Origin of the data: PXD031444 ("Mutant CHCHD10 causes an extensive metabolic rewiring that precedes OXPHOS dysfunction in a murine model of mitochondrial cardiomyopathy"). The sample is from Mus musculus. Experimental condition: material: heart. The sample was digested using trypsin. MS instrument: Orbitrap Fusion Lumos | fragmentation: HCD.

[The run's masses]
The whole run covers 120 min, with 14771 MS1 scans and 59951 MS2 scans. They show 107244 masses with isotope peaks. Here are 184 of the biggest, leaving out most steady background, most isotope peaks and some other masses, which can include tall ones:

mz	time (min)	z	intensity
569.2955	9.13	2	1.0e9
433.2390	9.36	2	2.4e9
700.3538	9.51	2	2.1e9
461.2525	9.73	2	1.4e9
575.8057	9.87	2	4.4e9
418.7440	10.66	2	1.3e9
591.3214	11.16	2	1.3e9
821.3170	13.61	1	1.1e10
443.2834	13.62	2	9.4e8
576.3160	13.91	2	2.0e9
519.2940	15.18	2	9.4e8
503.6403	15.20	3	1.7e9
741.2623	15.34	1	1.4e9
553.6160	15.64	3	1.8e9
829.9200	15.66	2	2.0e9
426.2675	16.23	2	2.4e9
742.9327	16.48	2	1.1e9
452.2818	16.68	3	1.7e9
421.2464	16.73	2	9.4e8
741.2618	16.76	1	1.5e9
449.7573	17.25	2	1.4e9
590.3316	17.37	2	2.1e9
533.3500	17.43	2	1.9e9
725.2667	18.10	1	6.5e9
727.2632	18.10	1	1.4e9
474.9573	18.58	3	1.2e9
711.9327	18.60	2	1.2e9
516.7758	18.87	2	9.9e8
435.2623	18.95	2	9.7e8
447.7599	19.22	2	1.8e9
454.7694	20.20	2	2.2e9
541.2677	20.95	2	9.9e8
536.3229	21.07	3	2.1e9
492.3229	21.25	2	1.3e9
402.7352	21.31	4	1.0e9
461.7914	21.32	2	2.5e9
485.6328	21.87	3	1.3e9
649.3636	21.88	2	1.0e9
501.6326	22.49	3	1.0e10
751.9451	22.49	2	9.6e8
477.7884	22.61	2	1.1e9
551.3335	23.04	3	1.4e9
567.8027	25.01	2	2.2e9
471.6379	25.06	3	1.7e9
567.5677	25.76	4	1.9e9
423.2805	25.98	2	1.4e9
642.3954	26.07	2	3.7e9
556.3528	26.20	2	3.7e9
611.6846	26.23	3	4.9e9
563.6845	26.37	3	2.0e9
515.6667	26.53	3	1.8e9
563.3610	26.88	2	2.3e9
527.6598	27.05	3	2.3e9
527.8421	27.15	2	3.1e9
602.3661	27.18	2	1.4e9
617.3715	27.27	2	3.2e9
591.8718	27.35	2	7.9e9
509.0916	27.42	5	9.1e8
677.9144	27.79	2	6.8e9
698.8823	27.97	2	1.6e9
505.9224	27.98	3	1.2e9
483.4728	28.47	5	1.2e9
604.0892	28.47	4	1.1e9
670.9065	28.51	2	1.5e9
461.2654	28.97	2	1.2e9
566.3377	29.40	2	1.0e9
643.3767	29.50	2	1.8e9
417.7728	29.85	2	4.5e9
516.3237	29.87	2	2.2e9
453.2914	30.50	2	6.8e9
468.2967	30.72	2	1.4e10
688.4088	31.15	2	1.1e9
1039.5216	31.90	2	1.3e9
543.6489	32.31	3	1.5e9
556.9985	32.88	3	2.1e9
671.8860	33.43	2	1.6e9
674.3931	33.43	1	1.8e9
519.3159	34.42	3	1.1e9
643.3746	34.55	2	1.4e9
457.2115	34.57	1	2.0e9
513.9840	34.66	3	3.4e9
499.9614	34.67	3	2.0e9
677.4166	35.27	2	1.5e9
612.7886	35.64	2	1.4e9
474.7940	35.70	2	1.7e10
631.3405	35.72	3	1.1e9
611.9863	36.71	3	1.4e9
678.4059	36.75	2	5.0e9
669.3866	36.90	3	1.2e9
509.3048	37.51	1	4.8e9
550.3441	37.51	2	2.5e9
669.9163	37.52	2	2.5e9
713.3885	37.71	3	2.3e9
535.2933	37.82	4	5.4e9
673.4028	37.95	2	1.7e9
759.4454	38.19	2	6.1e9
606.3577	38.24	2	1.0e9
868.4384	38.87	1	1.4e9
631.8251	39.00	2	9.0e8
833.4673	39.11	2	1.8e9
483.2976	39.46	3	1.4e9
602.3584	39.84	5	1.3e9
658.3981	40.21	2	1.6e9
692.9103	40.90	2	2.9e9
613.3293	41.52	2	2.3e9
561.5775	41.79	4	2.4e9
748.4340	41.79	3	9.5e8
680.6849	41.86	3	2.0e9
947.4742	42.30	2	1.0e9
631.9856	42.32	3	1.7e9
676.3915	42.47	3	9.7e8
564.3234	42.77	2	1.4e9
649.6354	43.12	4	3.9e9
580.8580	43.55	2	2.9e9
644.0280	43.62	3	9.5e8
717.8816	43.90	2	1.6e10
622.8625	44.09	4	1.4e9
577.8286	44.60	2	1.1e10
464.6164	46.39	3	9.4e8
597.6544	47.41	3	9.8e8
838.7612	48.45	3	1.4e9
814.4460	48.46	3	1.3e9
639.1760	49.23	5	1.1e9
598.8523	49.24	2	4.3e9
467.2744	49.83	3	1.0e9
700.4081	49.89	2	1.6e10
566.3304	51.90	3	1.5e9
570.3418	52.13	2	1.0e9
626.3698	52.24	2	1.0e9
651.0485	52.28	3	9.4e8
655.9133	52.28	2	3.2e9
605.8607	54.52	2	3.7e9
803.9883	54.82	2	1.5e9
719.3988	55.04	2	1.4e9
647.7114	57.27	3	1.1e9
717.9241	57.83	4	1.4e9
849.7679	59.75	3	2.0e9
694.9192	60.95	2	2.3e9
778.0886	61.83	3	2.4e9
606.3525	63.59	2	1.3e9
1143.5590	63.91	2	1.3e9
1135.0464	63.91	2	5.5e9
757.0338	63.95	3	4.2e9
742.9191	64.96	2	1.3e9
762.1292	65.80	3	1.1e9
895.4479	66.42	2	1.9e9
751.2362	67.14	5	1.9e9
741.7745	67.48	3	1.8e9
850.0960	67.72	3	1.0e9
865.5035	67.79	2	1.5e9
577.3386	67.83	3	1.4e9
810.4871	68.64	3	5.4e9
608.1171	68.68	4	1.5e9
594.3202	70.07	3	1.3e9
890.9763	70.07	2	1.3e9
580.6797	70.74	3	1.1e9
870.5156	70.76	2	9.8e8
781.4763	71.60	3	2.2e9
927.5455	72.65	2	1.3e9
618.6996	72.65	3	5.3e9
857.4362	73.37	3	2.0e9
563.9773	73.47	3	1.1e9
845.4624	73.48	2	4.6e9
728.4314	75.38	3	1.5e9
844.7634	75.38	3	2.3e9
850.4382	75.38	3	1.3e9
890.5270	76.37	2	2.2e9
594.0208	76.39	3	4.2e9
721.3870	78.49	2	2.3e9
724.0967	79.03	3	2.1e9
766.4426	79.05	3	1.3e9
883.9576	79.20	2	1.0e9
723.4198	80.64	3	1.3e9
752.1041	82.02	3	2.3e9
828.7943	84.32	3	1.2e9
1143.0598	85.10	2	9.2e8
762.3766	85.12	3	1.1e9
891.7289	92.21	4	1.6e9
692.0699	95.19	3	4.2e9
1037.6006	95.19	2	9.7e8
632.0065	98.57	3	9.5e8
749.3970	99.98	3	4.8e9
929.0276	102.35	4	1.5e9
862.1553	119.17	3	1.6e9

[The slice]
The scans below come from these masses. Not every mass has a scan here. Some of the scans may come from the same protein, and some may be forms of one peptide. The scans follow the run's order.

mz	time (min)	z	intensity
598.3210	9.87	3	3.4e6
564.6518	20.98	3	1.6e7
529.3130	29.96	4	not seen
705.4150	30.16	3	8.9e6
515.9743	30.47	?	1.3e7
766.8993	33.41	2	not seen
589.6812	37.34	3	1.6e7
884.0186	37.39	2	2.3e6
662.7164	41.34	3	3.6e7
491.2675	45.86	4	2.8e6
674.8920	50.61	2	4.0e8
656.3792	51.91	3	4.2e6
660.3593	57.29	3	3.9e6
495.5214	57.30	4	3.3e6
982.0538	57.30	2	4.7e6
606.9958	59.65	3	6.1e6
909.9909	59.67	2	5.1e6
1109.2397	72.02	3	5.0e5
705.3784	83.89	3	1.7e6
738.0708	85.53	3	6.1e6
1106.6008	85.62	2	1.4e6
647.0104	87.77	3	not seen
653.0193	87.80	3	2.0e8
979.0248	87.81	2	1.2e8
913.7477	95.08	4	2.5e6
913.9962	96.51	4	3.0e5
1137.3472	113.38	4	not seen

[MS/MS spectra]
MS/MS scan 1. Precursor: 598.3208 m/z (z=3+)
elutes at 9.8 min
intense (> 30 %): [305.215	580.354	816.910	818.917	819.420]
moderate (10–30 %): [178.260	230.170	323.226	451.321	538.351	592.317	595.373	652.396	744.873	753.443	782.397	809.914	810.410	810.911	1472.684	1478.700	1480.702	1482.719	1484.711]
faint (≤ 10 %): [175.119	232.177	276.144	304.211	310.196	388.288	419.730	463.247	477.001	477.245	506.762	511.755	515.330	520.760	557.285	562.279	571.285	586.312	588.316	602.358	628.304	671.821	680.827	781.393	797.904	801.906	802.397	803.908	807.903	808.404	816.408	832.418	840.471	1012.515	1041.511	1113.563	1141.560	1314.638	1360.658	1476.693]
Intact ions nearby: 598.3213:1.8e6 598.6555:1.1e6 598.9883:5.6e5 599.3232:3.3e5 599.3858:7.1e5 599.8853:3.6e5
Putative peptide: [TMTpro]-RASC[Carbamidomethyl]SSSTGGSK[TMTpro] (confidence 99%)
Peaks accounted for:
ion	m/z
tag ion	305.22
b3++	310.20
y1	451.32
b6++	477.25
b7-H2O++	511.76
b2-NH3	515.33
b7++	520.76
y2	538.35
b8-H2O++	562.28
b8++	571.29
precursor-H2O+++	592.32
y3	595.37
b3-NH3	602.36
b10++	628.30
y4	652.40
b11++	671.82
y5	753.44
y6	840.47
a8	1113.56
b8	1141.56
y11-H2O	1314.64

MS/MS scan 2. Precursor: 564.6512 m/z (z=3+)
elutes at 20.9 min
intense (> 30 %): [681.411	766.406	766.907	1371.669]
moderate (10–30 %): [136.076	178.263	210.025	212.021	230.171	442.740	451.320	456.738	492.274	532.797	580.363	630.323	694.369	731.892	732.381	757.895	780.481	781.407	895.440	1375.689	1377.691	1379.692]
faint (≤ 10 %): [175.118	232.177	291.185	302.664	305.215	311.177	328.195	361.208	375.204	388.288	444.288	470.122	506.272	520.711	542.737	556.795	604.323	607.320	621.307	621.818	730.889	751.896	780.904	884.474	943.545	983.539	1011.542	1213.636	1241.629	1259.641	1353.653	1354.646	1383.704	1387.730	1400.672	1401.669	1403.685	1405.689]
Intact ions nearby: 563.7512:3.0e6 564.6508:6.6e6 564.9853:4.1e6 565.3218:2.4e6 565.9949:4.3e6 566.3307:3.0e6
Putative peptide: [TMTpro]-RC[Carbamidomethyl]QYVTEK[TMTpro] (confidence 99%)
Peaks accounted for:
ion	m/z
immonium Y	136.08
b2-NH3++	302.66
tag ion	305.22
b2++	311.18
b3++	375.20
y1	451.32
b4++	456.74
b5++	506.27
b6++	556.80
y2	580.36
b2-NH3	604.32
y7-H2O++	607.32
y3	681.41
b3-NH3	732.38
y4	780.48
b4-NH3	895.44
y5	943.55
a5	983.54
b5	1011.54
a7	1213.64
b7	1241.63

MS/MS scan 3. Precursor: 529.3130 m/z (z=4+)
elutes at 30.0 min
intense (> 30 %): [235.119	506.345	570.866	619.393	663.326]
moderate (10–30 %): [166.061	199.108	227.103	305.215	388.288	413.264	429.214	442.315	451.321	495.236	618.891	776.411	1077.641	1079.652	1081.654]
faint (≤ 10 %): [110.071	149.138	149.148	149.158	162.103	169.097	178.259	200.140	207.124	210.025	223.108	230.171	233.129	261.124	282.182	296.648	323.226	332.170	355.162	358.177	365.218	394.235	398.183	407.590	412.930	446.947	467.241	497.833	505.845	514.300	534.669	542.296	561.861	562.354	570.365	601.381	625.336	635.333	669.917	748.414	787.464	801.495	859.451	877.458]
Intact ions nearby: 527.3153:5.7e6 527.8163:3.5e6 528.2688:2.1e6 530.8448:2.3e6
Putative peptide: PHPYPALTPEQK[TMTpro]K[TMTpro] (confidence 99%)
Peaks accounted for:
ion	m/z
immonium H	110.07
internal-PA	169.10
internal-TP	199.11
a2	207.12
internal-PE	227.10
internal-PY-CO	233.13
b2	235.12
internal-PY	261.12
internal-PAL	282.18
b5++	296.65
tag ion	305.22
b3	332.17
internal-PEQ	355.16
internal-PYP	358.18
internal-HPY	398.18
y5+++	413.26
internal-PYPA	429.21
y2++	442.32
y6+++	446.95
y1	451.32
a4	467.24
b4	495.24
y3-NH3++	497.83
y3++	506.35
internal-PYPAL	542.30
y4-H2O++	561.86
y4-NH3++	562.35
y4++	570.87
y5++	619.39
a6	635.33
b6	663.33
y6++	669.92
a7	748.41
b7	776.41
internal-PEQK[TMTpro]	787.46
y9-H2O++	801.50
b8-H2O	859.45
b8	877.46

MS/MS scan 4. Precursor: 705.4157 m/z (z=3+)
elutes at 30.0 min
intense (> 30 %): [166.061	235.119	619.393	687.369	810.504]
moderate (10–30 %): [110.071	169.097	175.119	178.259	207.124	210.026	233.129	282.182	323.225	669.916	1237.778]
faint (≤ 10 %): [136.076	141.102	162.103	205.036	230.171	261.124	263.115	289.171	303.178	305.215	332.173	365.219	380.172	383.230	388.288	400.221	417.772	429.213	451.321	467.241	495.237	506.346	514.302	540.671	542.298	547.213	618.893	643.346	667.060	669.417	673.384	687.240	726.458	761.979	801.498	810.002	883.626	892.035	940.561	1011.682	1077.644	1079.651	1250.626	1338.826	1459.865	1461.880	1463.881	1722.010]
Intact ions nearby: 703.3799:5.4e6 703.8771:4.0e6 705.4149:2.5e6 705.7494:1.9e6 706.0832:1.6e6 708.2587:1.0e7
Same neutral mass as scan 3, at another charge and at about the same time. Shared peaks include scan 3's b2, b3, b4, y1, y3++, y5++ and y6++.
Putative peptide: PHPYPALTPEQK[TMTpro]K[TMTpro] (confidence 99%)
Peaks accounted for:
ion	m/z
immonium H	110.07
immonium Y	136.08
internal-PA-CO	141.10
internal-PA	169.10
a2	207.12
internal-PY-CO	233.13
b2	235.12
internal-PY	261.12
internal-PAL	282.18
tag ion	305.22
b3	332.17
internal-PALT	383.23
internal-PYPA	429.21
y1	451.32
a4	467.24
b4	495.24
y3++	506.35
internal-PYPAL	542.30
y5++	619.39
internal-PYPALT	643.35
y6++	669.92
y7++	726.46
y8++	761.98
y9-H2O++	801.50
y9++	810.50
y2	883.63
y10++	892.04
y11++	940.56
y3	1011.68
y5	1237.78
y6	1338.83

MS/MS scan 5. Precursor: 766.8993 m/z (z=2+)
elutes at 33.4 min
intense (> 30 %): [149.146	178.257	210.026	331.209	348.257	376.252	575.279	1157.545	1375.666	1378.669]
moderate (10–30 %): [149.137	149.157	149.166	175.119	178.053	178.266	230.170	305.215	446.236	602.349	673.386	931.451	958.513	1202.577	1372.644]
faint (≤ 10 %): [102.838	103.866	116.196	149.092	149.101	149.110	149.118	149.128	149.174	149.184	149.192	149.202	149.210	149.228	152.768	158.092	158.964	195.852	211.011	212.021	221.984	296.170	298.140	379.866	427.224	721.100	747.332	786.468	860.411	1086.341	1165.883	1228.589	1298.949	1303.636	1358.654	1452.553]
Putative peptide: [TMTpro]-APEALGDEDGVR (confidence 99%)
Peaks accounted for:
ion	m/z
y1-NH3	158.09
y1	175.12
internal-PEA	298.14
tag ion	305.22
y3	331.21
a1	348.26
b1	376.25
y4	446.24
y5	575.28
b3	602.35
b4	673.39
y7	747.33
b5	786.47
y8	860.41
y9	931.45
b7	958.51
y11	1157.55
b9	1202.58

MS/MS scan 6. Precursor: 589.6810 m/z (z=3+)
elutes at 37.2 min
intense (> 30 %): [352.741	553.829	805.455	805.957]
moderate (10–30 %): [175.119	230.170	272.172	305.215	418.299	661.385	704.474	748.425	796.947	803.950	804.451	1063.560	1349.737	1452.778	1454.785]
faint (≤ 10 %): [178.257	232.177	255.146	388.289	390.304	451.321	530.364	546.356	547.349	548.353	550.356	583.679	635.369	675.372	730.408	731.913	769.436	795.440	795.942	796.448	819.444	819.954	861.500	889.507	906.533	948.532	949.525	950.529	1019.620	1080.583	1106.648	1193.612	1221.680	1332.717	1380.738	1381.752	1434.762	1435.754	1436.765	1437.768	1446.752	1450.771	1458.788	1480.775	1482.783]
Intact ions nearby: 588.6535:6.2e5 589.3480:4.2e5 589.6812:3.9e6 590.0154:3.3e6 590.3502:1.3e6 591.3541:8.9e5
Putative peptide: [TMTpro]-IQDSLSDK[TMTpro]PR (confidence 99%)
Peaks accounted for:
ion	m/z
y1	175.12
y2-NH3	255.15
y2	272.17
tag ion	305.22
y3++	352.74
a1	390.30
b1	418.30
b2	546.36
y7++	553.83
precursor-H2O+++	583.68
internal-SDK[TMTpro]	635.37
b3	661.39
y9++	675.37
y3	704.47
b4-H2O	730.41
b5	861.50
y5-NH3	889.51
y5	906.53
b6	948.53
y6	1019.62
b7	1063.56
y7	1106.65
y8	1221.68
y9-NH3	1332.72
y9	1349.74

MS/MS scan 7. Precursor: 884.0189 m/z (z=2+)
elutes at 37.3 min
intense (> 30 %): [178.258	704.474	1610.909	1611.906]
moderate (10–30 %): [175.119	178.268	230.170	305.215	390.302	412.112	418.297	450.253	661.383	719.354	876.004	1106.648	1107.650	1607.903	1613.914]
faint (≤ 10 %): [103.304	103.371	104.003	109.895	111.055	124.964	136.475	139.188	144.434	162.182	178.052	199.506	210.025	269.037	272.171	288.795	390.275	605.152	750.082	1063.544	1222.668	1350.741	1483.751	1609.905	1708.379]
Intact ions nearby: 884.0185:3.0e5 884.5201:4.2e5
Same neutral mass as scan 6, at another charge and at about the same time. The peaks in common include scan 6's b1, b3, y1, y2, y3 and y7.
Putative peptide: [TMTpro]-IQDSLSDK[TMTpro]PR (confidence 99%)
Peaks accounted for:
ion	m/z
y1	175.12
y2	272.17
tag ion	305.22
a1	390.30
b1	418.30
b3	661.38
y3	704.47
y7	1106.65

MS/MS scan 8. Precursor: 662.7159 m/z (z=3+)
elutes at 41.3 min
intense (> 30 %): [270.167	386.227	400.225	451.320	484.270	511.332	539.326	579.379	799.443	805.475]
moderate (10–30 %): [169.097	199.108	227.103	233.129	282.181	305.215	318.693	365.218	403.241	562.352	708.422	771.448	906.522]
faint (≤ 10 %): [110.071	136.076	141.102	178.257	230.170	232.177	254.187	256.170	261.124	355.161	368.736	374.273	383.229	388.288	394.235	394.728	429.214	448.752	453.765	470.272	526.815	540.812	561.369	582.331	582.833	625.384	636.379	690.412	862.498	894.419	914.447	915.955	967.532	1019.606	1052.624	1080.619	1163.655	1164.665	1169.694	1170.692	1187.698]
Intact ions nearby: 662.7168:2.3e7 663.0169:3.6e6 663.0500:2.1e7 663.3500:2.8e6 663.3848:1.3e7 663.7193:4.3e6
Putative peptide: [TMTpro]-PHPYPALTPEQK[TMTpro] (confidence 99%)
Peaks accounted for:
ion	m/z
immonium H	110.07
immonium Y	136.08
internal-PA-CO	141.10
internal-PA	169.10
internal-TP	199.11
internal-PE	227.10
internal-PY-CO	233.13
internal-PY	261.12
b2++	270.17
internal-PAL	282.18
tag ion	305.22
b3++	318.69
internal-PEQ	355.16
a1	374.27
internal-PALT	383.23
y4-H2O++	394.24
y4-NH3++	394.73
b4++	400.23
y4++	403.24
internal-PYPA	429.21
b5++	448.75
y1	451.32
y5++	453.77
b6++	484.27
a2	511.33
b2	539.33
b7++	540.81
y2-H2O	561.37
y2-NH3	562.35
y2	579.38
b8-H2O++	582.33
b8-H2O++ iso1	582.83
b3	636.38
y3-H2O	690.41
y3	708.42
a4	771.45
b4	799.44
y4	805.48
y5	906.52
b6	967.53
y6	1019.61
a7	1052.62
b7	1080.62
b8-H2O	1163.66
y8-H2O	1169.69
y8	1187.70

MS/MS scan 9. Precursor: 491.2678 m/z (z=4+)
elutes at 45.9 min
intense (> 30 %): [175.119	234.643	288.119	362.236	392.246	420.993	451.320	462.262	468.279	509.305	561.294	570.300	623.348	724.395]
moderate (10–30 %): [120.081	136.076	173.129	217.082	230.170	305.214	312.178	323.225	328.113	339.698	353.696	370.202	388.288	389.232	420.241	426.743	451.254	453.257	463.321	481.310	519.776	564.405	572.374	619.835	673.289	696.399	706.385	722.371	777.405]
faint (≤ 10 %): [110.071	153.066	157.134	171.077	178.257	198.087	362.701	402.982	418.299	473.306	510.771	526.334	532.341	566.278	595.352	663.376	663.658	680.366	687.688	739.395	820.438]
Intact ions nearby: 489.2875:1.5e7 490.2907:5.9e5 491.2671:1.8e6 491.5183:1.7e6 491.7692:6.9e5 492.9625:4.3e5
Putative peptide: [TMTpro]-GFNTVTDAIGVDHRR (confidence 99%)
Peaks accounted for:
ion	m/z
immonium H	110.07
immonium F	120.08
y1	175.12
internal-TD	217.08
y3++	234.64
internal-TDA	288.12
tag ion	305.21
b1	362.24
y6++	370.20
y7++	426.74
y3-NH3	451.25
y8-H2O++	453.26
y8++	462.26
y3	468.28
a2	481.31
b2	509.31
y9-H2O++	510.77
y9++	519.78
y10-H2O++	561.29
y4-NH3	566.28
y10++	570.30
a3	595.35
y11++	619.84
b3	623.35
a4	696.40
b4-H2O	706.39
y6-NH3	722.37
b4	724.40
y6	739.40

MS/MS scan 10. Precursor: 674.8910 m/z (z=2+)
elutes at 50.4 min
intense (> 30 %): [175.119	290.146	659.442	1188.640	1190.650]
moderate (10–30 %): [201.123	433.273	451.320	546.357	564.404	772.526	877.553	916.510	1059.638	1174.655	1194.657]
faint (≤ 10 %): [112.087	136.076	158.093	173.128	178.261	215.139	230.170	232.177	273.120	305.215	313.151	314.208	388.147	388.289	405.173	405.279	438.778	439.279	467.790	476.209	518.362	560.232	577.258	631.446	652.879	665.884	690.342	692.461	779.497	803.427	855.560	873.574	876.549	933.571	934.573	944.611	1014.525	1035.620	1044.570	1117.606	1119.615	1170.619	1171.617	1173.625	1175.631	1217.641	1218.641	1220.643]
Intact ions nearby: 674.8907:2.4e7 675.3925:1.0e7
Putative peptide: [TMTpro]-QLLLTADDR (confidence 99%)
Peaks accounted for:
ion	m/z
immonium R-NH3	112.09
y1-NH3	158.09
y1	175.12
internal-LT	215.14
y2-NH3	273.12
y2	290.15
tag ion	305.22
y3-NH3	388.15
y3	405.17
a1	405.28
b1	433.27
y4	476.21
a2	518.36
b2	546.36
y5-NH3	560.23
y5	577.26
a3	631.45
b3	659.44
precursor-H2O++	665.88
y6	690.34
b4	772.53
y7	803.43
b5-H2O	855.56
b5	873.57
y8	916.51
b6	944.61
b7	1059.64
b8	1174.66

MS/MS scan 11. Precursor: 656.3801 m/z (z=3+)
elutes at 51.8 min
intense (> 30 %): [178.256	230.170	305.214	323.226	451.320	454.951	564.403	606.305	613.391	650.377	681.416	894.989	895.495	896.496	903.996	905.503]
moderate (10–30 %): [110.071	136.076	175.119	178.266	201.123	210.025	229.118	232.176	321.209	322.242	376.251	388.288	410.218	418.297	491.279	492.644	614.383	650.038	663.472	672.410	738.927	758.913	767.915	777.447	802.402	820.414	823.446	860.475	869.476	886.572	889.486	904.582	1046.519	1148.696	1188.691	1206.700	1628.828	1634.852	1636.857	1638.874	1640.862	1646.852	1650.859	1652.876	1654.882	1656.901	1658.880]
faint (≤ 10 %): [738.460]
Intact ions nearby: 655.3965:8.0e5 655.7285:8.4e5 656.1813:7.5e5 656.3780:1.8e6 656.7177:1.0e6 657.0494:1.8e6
Putative peptide: [TMTpro]-ADDGRPFP[Oxidation]QVIK[TMTpro] (confidence 75%)
Peaks accounted for:
ion	m/z
tag ion	305.21
b1	376.25
b5++	410.22
y1	451.32
b2	491.28
y2	564.40
b3	606.31
precursor-H2O+++	650.38
y3	663.47
y9++	681.42
y10++	738.93
b11++	758.91
b5-NH3	802.40
y5	904.58
b7-NH3	1046.52
y7	1148.70

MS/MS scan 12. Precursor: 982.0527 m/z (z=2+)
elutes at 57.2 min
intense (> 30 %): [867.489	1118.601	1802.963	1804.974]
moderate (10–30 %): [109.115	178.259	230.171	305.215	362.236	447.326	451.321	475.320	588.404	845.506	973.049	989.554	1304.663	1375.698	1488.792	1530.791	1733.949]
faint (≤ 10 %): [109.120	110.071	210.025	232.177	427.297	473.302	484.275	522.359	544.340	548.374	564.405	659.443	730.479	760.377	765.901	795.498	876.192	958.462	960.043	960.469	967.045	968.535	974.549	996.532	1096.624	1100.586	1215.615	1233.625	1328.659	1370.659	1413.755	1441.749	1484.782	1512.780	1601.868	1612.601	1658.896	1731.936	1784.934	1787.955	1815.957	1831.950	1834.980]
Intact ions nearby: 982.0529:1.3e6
Putative peptide: [TMTpro]-GILAADESTGSIAK[TMTpro] + a sodium ion in place of a proton (+21.982 Da) (site open) (confidence 90%)
Peaks accounted for:
ion	m/z
tag ion	305.22
b1	362.24
a2	447.33
y1	451.32
b2	475.32
y2	522.36
b3	588.40
b4	659.44
b5	730.48
b6	845.51
a7	968.54
precursor-H2O++	973.05
b7	996.53
y8-H2O	1100.59
y8	1118.60
y9-H2O	1215.62
y9	1233.63
y10	1304.66
b11	1328.66
y11	1375.70
a12	1413.76
b12	1441.75
a13	1484.78
y12	1488.79
b13	1512.78
y13	1601.87

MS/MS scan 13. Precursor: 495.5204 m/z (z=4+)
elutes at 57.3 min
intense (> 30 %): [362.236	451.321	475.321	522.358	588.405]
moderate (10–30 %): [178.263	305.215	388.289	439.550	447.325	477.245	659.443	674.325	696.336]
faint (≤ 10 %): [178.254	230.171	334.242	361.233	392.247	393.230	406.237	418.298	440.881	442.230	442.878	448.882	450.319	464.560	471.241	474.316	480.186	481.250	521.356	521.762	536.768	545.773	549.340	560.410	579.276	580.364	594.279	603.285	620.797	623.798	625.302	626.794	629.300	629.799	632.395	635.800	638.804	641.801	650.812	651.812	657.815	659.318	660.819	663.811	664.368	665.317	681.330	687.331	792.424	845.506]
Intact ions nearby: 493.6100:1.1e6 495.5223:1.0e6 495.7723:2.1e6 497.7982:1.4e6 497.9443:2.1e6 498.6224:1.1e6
Compared with scan 12, the neutral mass is about 15.96 Da heavier. The peaks in common include scan 12's b1, b2, b3, b4, y1 and y2.
Putative peptide: [TMTpro]-GILAADESTGSIAK[TMTpro], carrying a calcium ion in place of two protons (+37.947 Da) at an undetermined site (confidence 90%)
Peaks accounted for:
ion	m/z
tag ion	305.22
a1	334.24
b1	362.24
a2	447.33
y1	451.32
b2	475.32
y2	522.36
a3	560.41
b3	588.41
y9++	625.30
y10-H2O++	651.81
b4	659.44
y10++	660.82
y11-H2O++	687.33
y11++	696.34

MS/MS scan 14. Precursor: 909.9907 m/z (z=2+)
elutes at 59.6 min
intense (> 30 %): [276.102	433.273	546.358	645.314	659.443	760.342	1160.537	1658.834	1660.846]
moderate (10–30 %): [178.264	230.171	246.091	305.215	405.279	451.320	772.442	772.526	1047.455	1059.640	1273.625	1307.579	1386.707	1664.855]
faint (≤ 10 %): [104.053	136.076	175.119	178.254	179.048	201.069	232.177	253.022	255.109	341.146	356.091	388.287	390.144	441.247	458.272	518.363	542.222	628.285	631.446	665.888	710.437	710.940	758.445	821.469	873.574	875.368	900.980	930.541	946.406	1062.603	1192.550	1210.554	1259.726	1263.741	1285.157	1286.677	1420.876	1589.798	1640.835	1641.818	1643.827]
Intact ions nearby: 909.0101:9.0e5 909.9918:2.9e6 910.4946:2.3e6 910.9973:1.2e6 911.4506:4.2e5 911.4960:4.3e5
Against scan 10, this peptide measures about 470.20 Da heavier. The peaks in common include that scan's b1, b2, b3, b4, b5 and b7. Shifted by that mass: that scan's y1 to 645.31 (y5 here), y2 to 760.34 (y6 here), y3 to 875.37 (y7 here), y4 to 946.41 (y8 here), y5 to 1047.46 (y9 here).
Putative peptide: [TMTpro]-QLLLTADDRVNPC[Carbamidomethyl] (confidence 99%)
Peaks accounted for:
ion	m/z
y1	179.05
y2	276.10
tag ion	305.22
y3	390.14
a1	405.28
b1	433.27
a2	518.36
b2	546.36
y5-NH3	628.29
a3	631.45
y5	645.31
b3	659.44
b9++	665.89
y6	760.34
b11++	772.44
b4	772.53
b5	873.57
y7	875.37
precursor-H2O++	900.98
y8	946.41
y9	1047.46
b7	1059.64
y10	1160.54
y11	1273.63
y12	1386.71

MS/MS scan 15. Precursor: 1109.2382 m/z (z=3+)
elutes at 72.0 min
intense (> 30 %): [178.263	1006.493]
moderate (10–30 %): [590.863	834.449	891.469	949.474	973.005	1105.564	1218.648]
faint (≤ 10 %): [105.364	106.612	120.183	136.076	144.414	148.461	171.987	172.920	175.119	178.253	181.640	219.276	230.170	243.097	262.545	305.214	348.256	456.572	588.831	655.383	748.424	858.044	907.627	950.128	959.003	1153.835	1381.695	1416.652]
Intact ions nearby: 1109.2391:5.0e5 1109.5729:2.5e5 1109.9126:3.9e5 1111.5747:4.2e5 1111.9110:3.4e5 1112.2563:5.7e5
Putative peptide: [TMTpro]-AK[TMTpro]VTGDEWGDNYYLVGPYTEQGVR (confidence 99%)
Peaks accounted for:
ion	m/z
immonium Y	136.08
y1	175.12
tag ion	305.21
a1	348.26
b6++	590.86
b7++	655.38
b8++	748.42
b10++	834.45
b11++	891.47
b3	907.63
y8	949.47
b12++	973.01
y9	1006.49
y10	1105.56
y11	1218.65

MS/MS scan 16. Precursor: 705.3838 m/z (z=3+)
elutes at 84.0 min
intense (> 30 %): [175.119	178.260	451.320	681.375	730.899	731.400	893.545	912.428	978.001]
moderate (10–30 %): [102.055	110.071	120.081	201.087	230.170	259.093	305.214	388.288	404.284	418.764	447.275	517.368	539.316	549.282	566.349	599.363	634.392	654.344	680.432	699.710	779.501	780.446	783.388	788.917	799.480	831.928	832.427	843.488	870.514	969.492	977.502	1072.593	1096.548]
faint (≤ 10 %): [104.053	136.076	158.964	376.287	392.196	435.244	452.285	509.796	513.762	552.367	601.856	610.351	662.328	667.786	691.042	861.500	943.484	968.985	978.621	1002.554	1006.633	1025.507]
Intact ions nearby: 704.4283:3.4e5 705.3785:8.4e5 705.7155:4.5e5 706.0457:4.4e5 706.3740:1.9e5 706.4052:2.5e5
Putative peptide: [TMTpro]-FSN[Deamidated]EEIAMATVTALRR (confidence 99%)
Peaks accounted for:
ion	m/z
immonium E	102.06
immonium M	104.05
immonium F	120.08
y1	175.12
tag ion	305.21
b1	452.29
y9++	509.80
b2	539.32
y5-NH3	599.36
y11++	601.86
b3	654.34
precursor-NH3+++	699.71
y13++	730.90
b4	783.39
y7-NH3	799.48
y15++	831.93
y15++ iso1	832.43
y8-NH3	870.51
b5	912.43
b6	1025.51
y10-NH3	1072.59
b7	1096.55

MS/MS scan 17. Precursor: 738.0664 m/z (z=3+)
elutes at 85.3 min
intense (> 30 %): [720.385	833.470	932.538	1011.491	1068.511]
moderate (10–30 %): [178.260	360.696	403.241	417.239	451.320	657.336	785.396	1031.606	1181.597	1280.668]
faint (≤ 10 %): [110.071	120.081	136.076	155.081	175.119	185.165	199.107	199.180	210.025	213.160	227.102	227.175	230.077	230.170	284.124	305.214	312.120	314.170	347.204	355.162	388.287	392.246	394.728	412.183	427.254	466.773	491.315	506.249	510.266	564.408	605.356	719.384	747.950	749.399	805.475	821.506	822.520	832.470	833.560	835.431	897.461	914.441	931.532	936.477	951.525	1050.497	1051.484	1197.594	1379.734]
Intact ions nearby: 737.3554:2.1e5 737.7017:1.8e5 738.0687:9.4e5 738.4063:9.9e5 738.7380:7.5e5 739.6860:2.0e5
Putative peptide: [TMTpro]-SVNDIVVLGPEQFYATR (confidence 90%)
Peaks accounted for:
ion	m/z
immonium F	120.08
immonium Y	136.08
internal-GP	155.08
y1	175.12
internal-IV-CO	185.17
internal-PE-CO	199.11
internal-IV	213.16
internal-PE	227.10
internal-ND	230.08
internal-GPE	284.12
tag ion	305.21
y3	347.20
internal-PEQ	355.16
b1	392.25
internal-GPEQ	412.18
internal-DIVV	427.25
b2	491.32
y8++	506.25
y4	510.27
b3	605.36
y5	657.34
b4	720.39
y6	785.40
a5	805.48
b5	833.47
y7	914.44
b6	932.54
y8	1011.49
b7	1031.61
y9-H2O	1050.50
y9-NH3	1051.48
y9	1068.51
y10	1181.60
y11	1280.67
y12	1379.73

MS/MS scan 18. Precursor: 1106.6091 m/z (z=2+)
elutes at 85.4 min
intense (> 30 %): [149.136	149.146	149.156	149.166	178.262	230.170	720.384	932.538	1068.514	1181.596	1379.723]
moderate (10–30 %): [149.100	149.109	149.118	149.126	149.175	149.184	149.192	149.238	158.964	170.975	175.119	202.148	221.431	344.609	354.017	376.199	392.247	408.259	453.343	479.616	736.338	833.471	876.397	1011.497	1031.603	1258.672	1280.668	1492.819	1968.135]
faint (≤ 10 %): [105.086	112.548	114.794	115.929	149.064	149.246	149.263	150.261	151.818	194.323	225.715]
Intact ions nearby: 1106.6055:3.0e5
Same neutral mass as scan 17, in a different charge state and at about the same time. The peaks in common include that scan's b6, b7, y1, y8, y9, y10, y11 and y12.
Putative peptide: [TMTpro]-SVNDIVVLGPEQFYATR (confidence 90%)
Peaks accounted for:
ion	m/z
y1	175.12
b1	392.25
b4	720.38
b5	833.47
b6	932.54
y8	1011.50
b7	1031.60
y9	1068.51
y10	1181.60
y11	1280.67
y12	1379.72
y13	1492.82

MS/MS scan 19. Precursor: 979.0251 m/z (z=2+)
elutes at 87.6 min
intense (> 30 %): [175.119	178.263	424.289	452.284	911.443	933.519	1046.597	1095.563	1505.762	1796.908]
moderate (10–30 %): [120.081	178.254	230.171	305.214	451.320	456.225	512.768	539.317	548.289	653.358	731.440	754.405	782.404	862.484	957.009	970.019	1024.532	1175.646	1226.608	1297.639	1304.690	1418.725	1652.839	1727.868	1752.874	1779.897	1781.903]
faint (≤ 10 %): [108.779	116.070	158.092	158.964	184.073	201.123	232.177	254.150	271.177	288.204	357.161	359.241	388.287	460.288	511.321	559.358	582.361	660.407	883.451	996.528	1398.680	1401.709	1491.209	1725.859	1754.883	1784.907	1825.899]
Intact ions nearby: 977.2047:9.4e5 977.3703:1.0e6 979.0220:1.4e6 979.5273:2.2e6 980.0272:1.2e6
Relative to scan 16, the neutral mass is about 157.09 Da lighter. Recurring here: scan 16's b1, b2 and y1.
Putative peptide: [TMTpro]-FSNEEIAMATVTALR (confidence 99%)
Peaks accounted for:
ion	m/z
immonium F	120.08
y1-NH3	158.09
y1	175.12
internal-TV	201.12
y2-NH3	271.18
y2	288.20
tag ion	305.21
y3	359.24
a1	424.29
b1	452.28
y4	460.29
a2	511.32
b2	539.32
y5	559.36
b3	653.36
y6	660.41
y7	731.44
a4	754.41
b4	782.40
y8	862.48
a5	883.45
b5	911.44
y9	933.52
precursor-H2O++	970.02
a6	996.53
b6	1024.53
y10	1046.60
b7	1095.56
y11	1175.65
b8	1226.61
b9	1297.64
y12	1304.69
b10	1398.68
y13-NH3	1401.71
y13	1418.73
y14	1505.76
b13-NH3	1652.84

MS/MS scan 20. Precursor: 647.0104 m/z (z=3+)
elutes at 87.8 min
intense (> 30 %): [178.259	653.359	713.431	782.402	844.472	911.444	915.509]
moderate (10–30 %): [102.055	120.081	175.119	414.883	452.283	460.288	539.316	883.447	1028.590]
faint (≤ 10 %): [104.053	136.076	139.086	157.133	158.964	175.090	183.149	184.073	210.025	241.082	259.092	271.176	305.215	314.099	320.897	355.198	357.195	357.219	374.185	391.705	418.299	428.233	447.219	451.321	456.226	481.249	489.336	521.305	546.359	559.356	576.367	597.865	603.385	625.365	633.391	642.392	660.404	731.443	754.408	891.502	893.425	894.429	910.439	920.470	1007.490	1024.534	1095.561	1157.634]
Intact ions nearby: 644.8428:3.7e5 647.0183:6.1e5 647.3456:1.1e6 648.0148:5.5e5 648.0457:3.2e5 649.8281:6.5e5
Putative peptide: unidentified

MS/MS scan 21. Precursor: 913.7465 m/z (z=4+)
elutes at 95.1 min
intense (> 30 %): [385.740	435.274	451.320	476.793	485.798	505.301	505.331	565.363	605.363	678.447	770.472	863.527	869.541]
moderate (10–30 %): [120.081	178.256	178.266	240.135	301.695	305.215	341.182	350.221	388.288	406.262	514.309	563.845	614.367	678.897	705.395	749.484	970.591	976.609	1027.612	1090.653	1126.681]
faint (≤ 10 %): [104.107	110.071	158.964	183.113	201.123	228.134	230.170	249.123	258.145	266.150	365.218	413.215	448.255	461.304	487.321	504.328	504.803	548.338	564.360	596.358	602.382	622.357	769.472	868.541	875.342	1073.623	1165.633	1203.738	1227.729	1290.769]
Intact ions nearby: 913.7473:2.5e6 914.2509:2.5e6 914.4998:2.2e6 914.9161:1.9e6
Putative peptide: [TMTpro]-TVPPAVTGVTFLSGGQSEEEASINLNAINK[TMTpro] (confidence 99%)
Peaks accounted for:
ion	m/z
immonium F	120.08
internal-VT-H2O	183.11
internal-VT	201.12
internal-IN	228.13
internal-VTG-H2O	240.14
internal-TF	249.12
internal-VTG	258.15
internal-PPA	266.15
tag ion	305.22
internal-VPPA	365.22
b1	406.26
internal-NLNA	413.22
y1	451.32
b2-H2O	487.32
b2	505.33
y2-NH3	548.34
y2	565.36
b3	602.38
y3	678.45
y4	749.48
b5	770.47
y5	863.53
b6	869.54
b7	970.59
y6	976.61
b8	1027.61
y7-NH3	1073.62
y7	1090.65
b9	1126.68
y8	1203.74
b10	1227.73
y9	1290.77

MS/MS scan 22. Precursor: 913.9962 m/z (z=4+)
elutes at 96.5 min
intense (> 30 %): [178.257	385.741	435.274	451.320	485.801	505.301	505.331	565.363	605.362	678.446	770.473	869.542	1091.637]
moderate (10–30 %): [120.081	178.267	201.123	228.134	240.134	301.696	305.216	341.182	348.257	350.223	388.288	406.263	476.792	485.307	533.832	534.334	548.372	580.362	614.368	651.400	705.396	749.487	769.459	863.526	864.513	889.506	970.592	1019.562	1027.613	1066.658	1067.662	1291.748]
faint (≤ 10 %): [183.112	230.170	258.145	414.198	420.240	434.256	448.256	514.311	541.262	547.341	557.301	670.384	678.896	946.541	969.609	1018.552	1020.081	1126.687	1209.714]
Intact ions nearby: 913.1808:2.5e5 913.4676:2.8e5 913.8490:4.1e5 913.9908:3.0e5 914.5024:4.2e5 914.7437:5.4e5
Putative peptide: [TMTpro]-TVPPAVTGVTFLSGGQSEEEASIN[Deamidated]LNAINK[TMTpro] (confidence 50%); [TMTpro]-TVPPAVTGVTFLSGGQSEEEASINLN[Deamidated]AINK[TMTpro] (confidence 40%)
Peaks accounted for, taking the likeliest candidate:
ion	m/z
immonium F	120.08
internal-VT-H2O	183.11
internal-VT	201.12
internal-LN	228.13
internal-VTG-H2O	240.13
internal-VTG	258.15
tag ion	305.22
b1	406.26
internal-N[Deamidated]LNA	414.20
y1	451.32
b2	505.33
y2	565.36
y3	678.45
y4	749.49
b5	770.47
y5	863.53
b6	869.54
b7	970.59
b8	1027.61
y7	1091.64
b9	1126.69
b10-H2O	1209.71
y9	1291.75

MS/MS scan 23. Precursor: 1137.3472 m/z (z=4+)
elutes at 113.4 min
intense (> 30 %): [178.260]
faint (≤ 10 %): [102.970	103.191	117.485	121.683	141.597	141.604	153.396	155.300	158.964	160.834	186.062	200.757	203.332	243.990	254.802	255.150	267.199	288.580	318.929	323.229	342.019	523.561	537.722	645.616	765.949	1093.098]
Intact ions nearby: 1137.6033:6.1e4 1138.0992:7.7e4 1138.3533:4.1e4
Putative peptide: not identified

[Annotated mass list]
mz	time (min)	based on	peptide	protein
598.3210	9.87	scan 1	[TMTpro]-RASC[Carbamidomethyl]SSSTGGSK[TMTpro]	Gys1
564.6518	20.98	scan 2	[TMTpro]-RC[Carbamidomethyl]QYVTEK[TMTpro]	Aldoa (or a close relative)
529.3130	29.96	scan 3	PHPYPALTPEQK[TMTpro]K[TMTpro]	Aldoa
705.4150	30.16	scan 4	PHPYPALTPEQK[TMTpro]K[TMTpro]	Aldoa
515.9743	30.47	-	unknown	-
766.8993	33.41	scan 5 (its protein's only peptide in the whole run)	[TMTpro]-APEALGDEDGVR	Josd2 (rests on one peptide)
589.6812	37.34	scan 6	[TMTpro]-IQDSLSDK[TMTpro]PR	Pon3
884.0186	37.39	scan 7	[TMTpro]-IQDSLSDK[TMTpro]PR	Pon3
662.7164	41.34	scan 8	[TMTpro]-PHPYPALTPEQK[TMTpro]	Aldoa
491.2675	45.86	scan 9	[TMTpro]-GFNTVTDAIGVDHRR	Dhodh
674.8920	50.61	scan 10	[TMTpro]-QLLLTADDR	Aldoa
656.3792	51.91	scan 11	[TMTpro]-ADDGRPFP[Oxidation]QVIK[TMTpro] (uncertain)	Aldoa, if the peptide is right
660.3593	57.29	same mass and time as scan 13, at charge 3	[TMTpro]-GILAADESTGSIAK[TMTpro] with a calcium ion in place of two protons (+37.947 Da) (unlocalised)	Aldoa
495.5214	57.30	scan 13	[TMTpro]-GILAADESTGSIAK[TMTpro], carrying a calcium ion in place of two protons (+37.947 Da) at an undetermined site	Aldoa
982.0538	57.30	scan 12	[TMTpro]-GILAADESTGSIAK[TMTpro] with a sodium ion in place of a proton (+21.982 Da); the site is not settled	Aldoa
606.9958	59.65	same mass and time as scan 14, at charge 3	[TMTpro]-QLLLTADDRVNPC[Carbamidomethyl]	Aldoa
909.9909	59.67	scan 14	[TMTpro]-QLLLTADDRVNPC[Carbamidomethyl]	Aldoa
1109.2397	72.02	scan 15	[TMTpro]-AK[TMTpro]VTGDEWGDNYYLVGPYTEQGVR	Gys1
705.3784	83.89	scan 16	[TMTpro]-FSN[Deamidated]EEIAMATVTALRR	Aldoa
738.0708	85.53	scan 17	[TMTpro]-SVNDIVVLGPEQFYATR	Pon3
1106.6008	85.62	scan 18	[TMTpro]-SVNDIVVLGPEQFYATR	Pon3
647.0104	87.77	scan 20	unknown	-
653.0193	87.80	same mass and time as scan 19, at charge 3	[TMTpro]-FSNEEIAMATVTALR	Aldoa
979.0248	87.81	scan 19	[TMTpro]-FSNEEIAMATVTALR	Aldoa
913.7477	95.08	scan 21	[TMTpro]-TVPPAVTGVTFLSGGQSEEEASINLNAINK[TMTpro]	Aldoa
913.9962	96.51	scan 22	[TMTpro]-TVPPAVTGVTFLSGGQSEEEASIN[Deamidated]LNAINK[TMTpro] (site uncertain)	Aldoa
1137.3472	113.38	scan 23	unknown	-

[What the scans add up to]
- Scans 1 and 15: 2 peptides of Glycogen [starch] synthase, muscle (Gys1, Q9Z1E4). These scans cover residues 51-74 and 696-707 of its 738 residues.
- Scans 2, 3, 4, 8, 10, 12, 13, 14, 16, 19, 21 and 22: 9 peptides of Fructose-bisphosphate aldolase A (Aldoa, P05064). These scans cover residues 2-14, 29-42, 61-73, 201-208 and 244-289 of its 364 residues. 1 of the peptides could also come from a close relative. Scan 11 may belong here too.
- Scans 6, 7, 17 and 18: 2 peptides of Serum paraoxonase/lactonase 3 (Pon3, Q62087). These scans cover residues 165-181 and 306-315 of its 354 residues.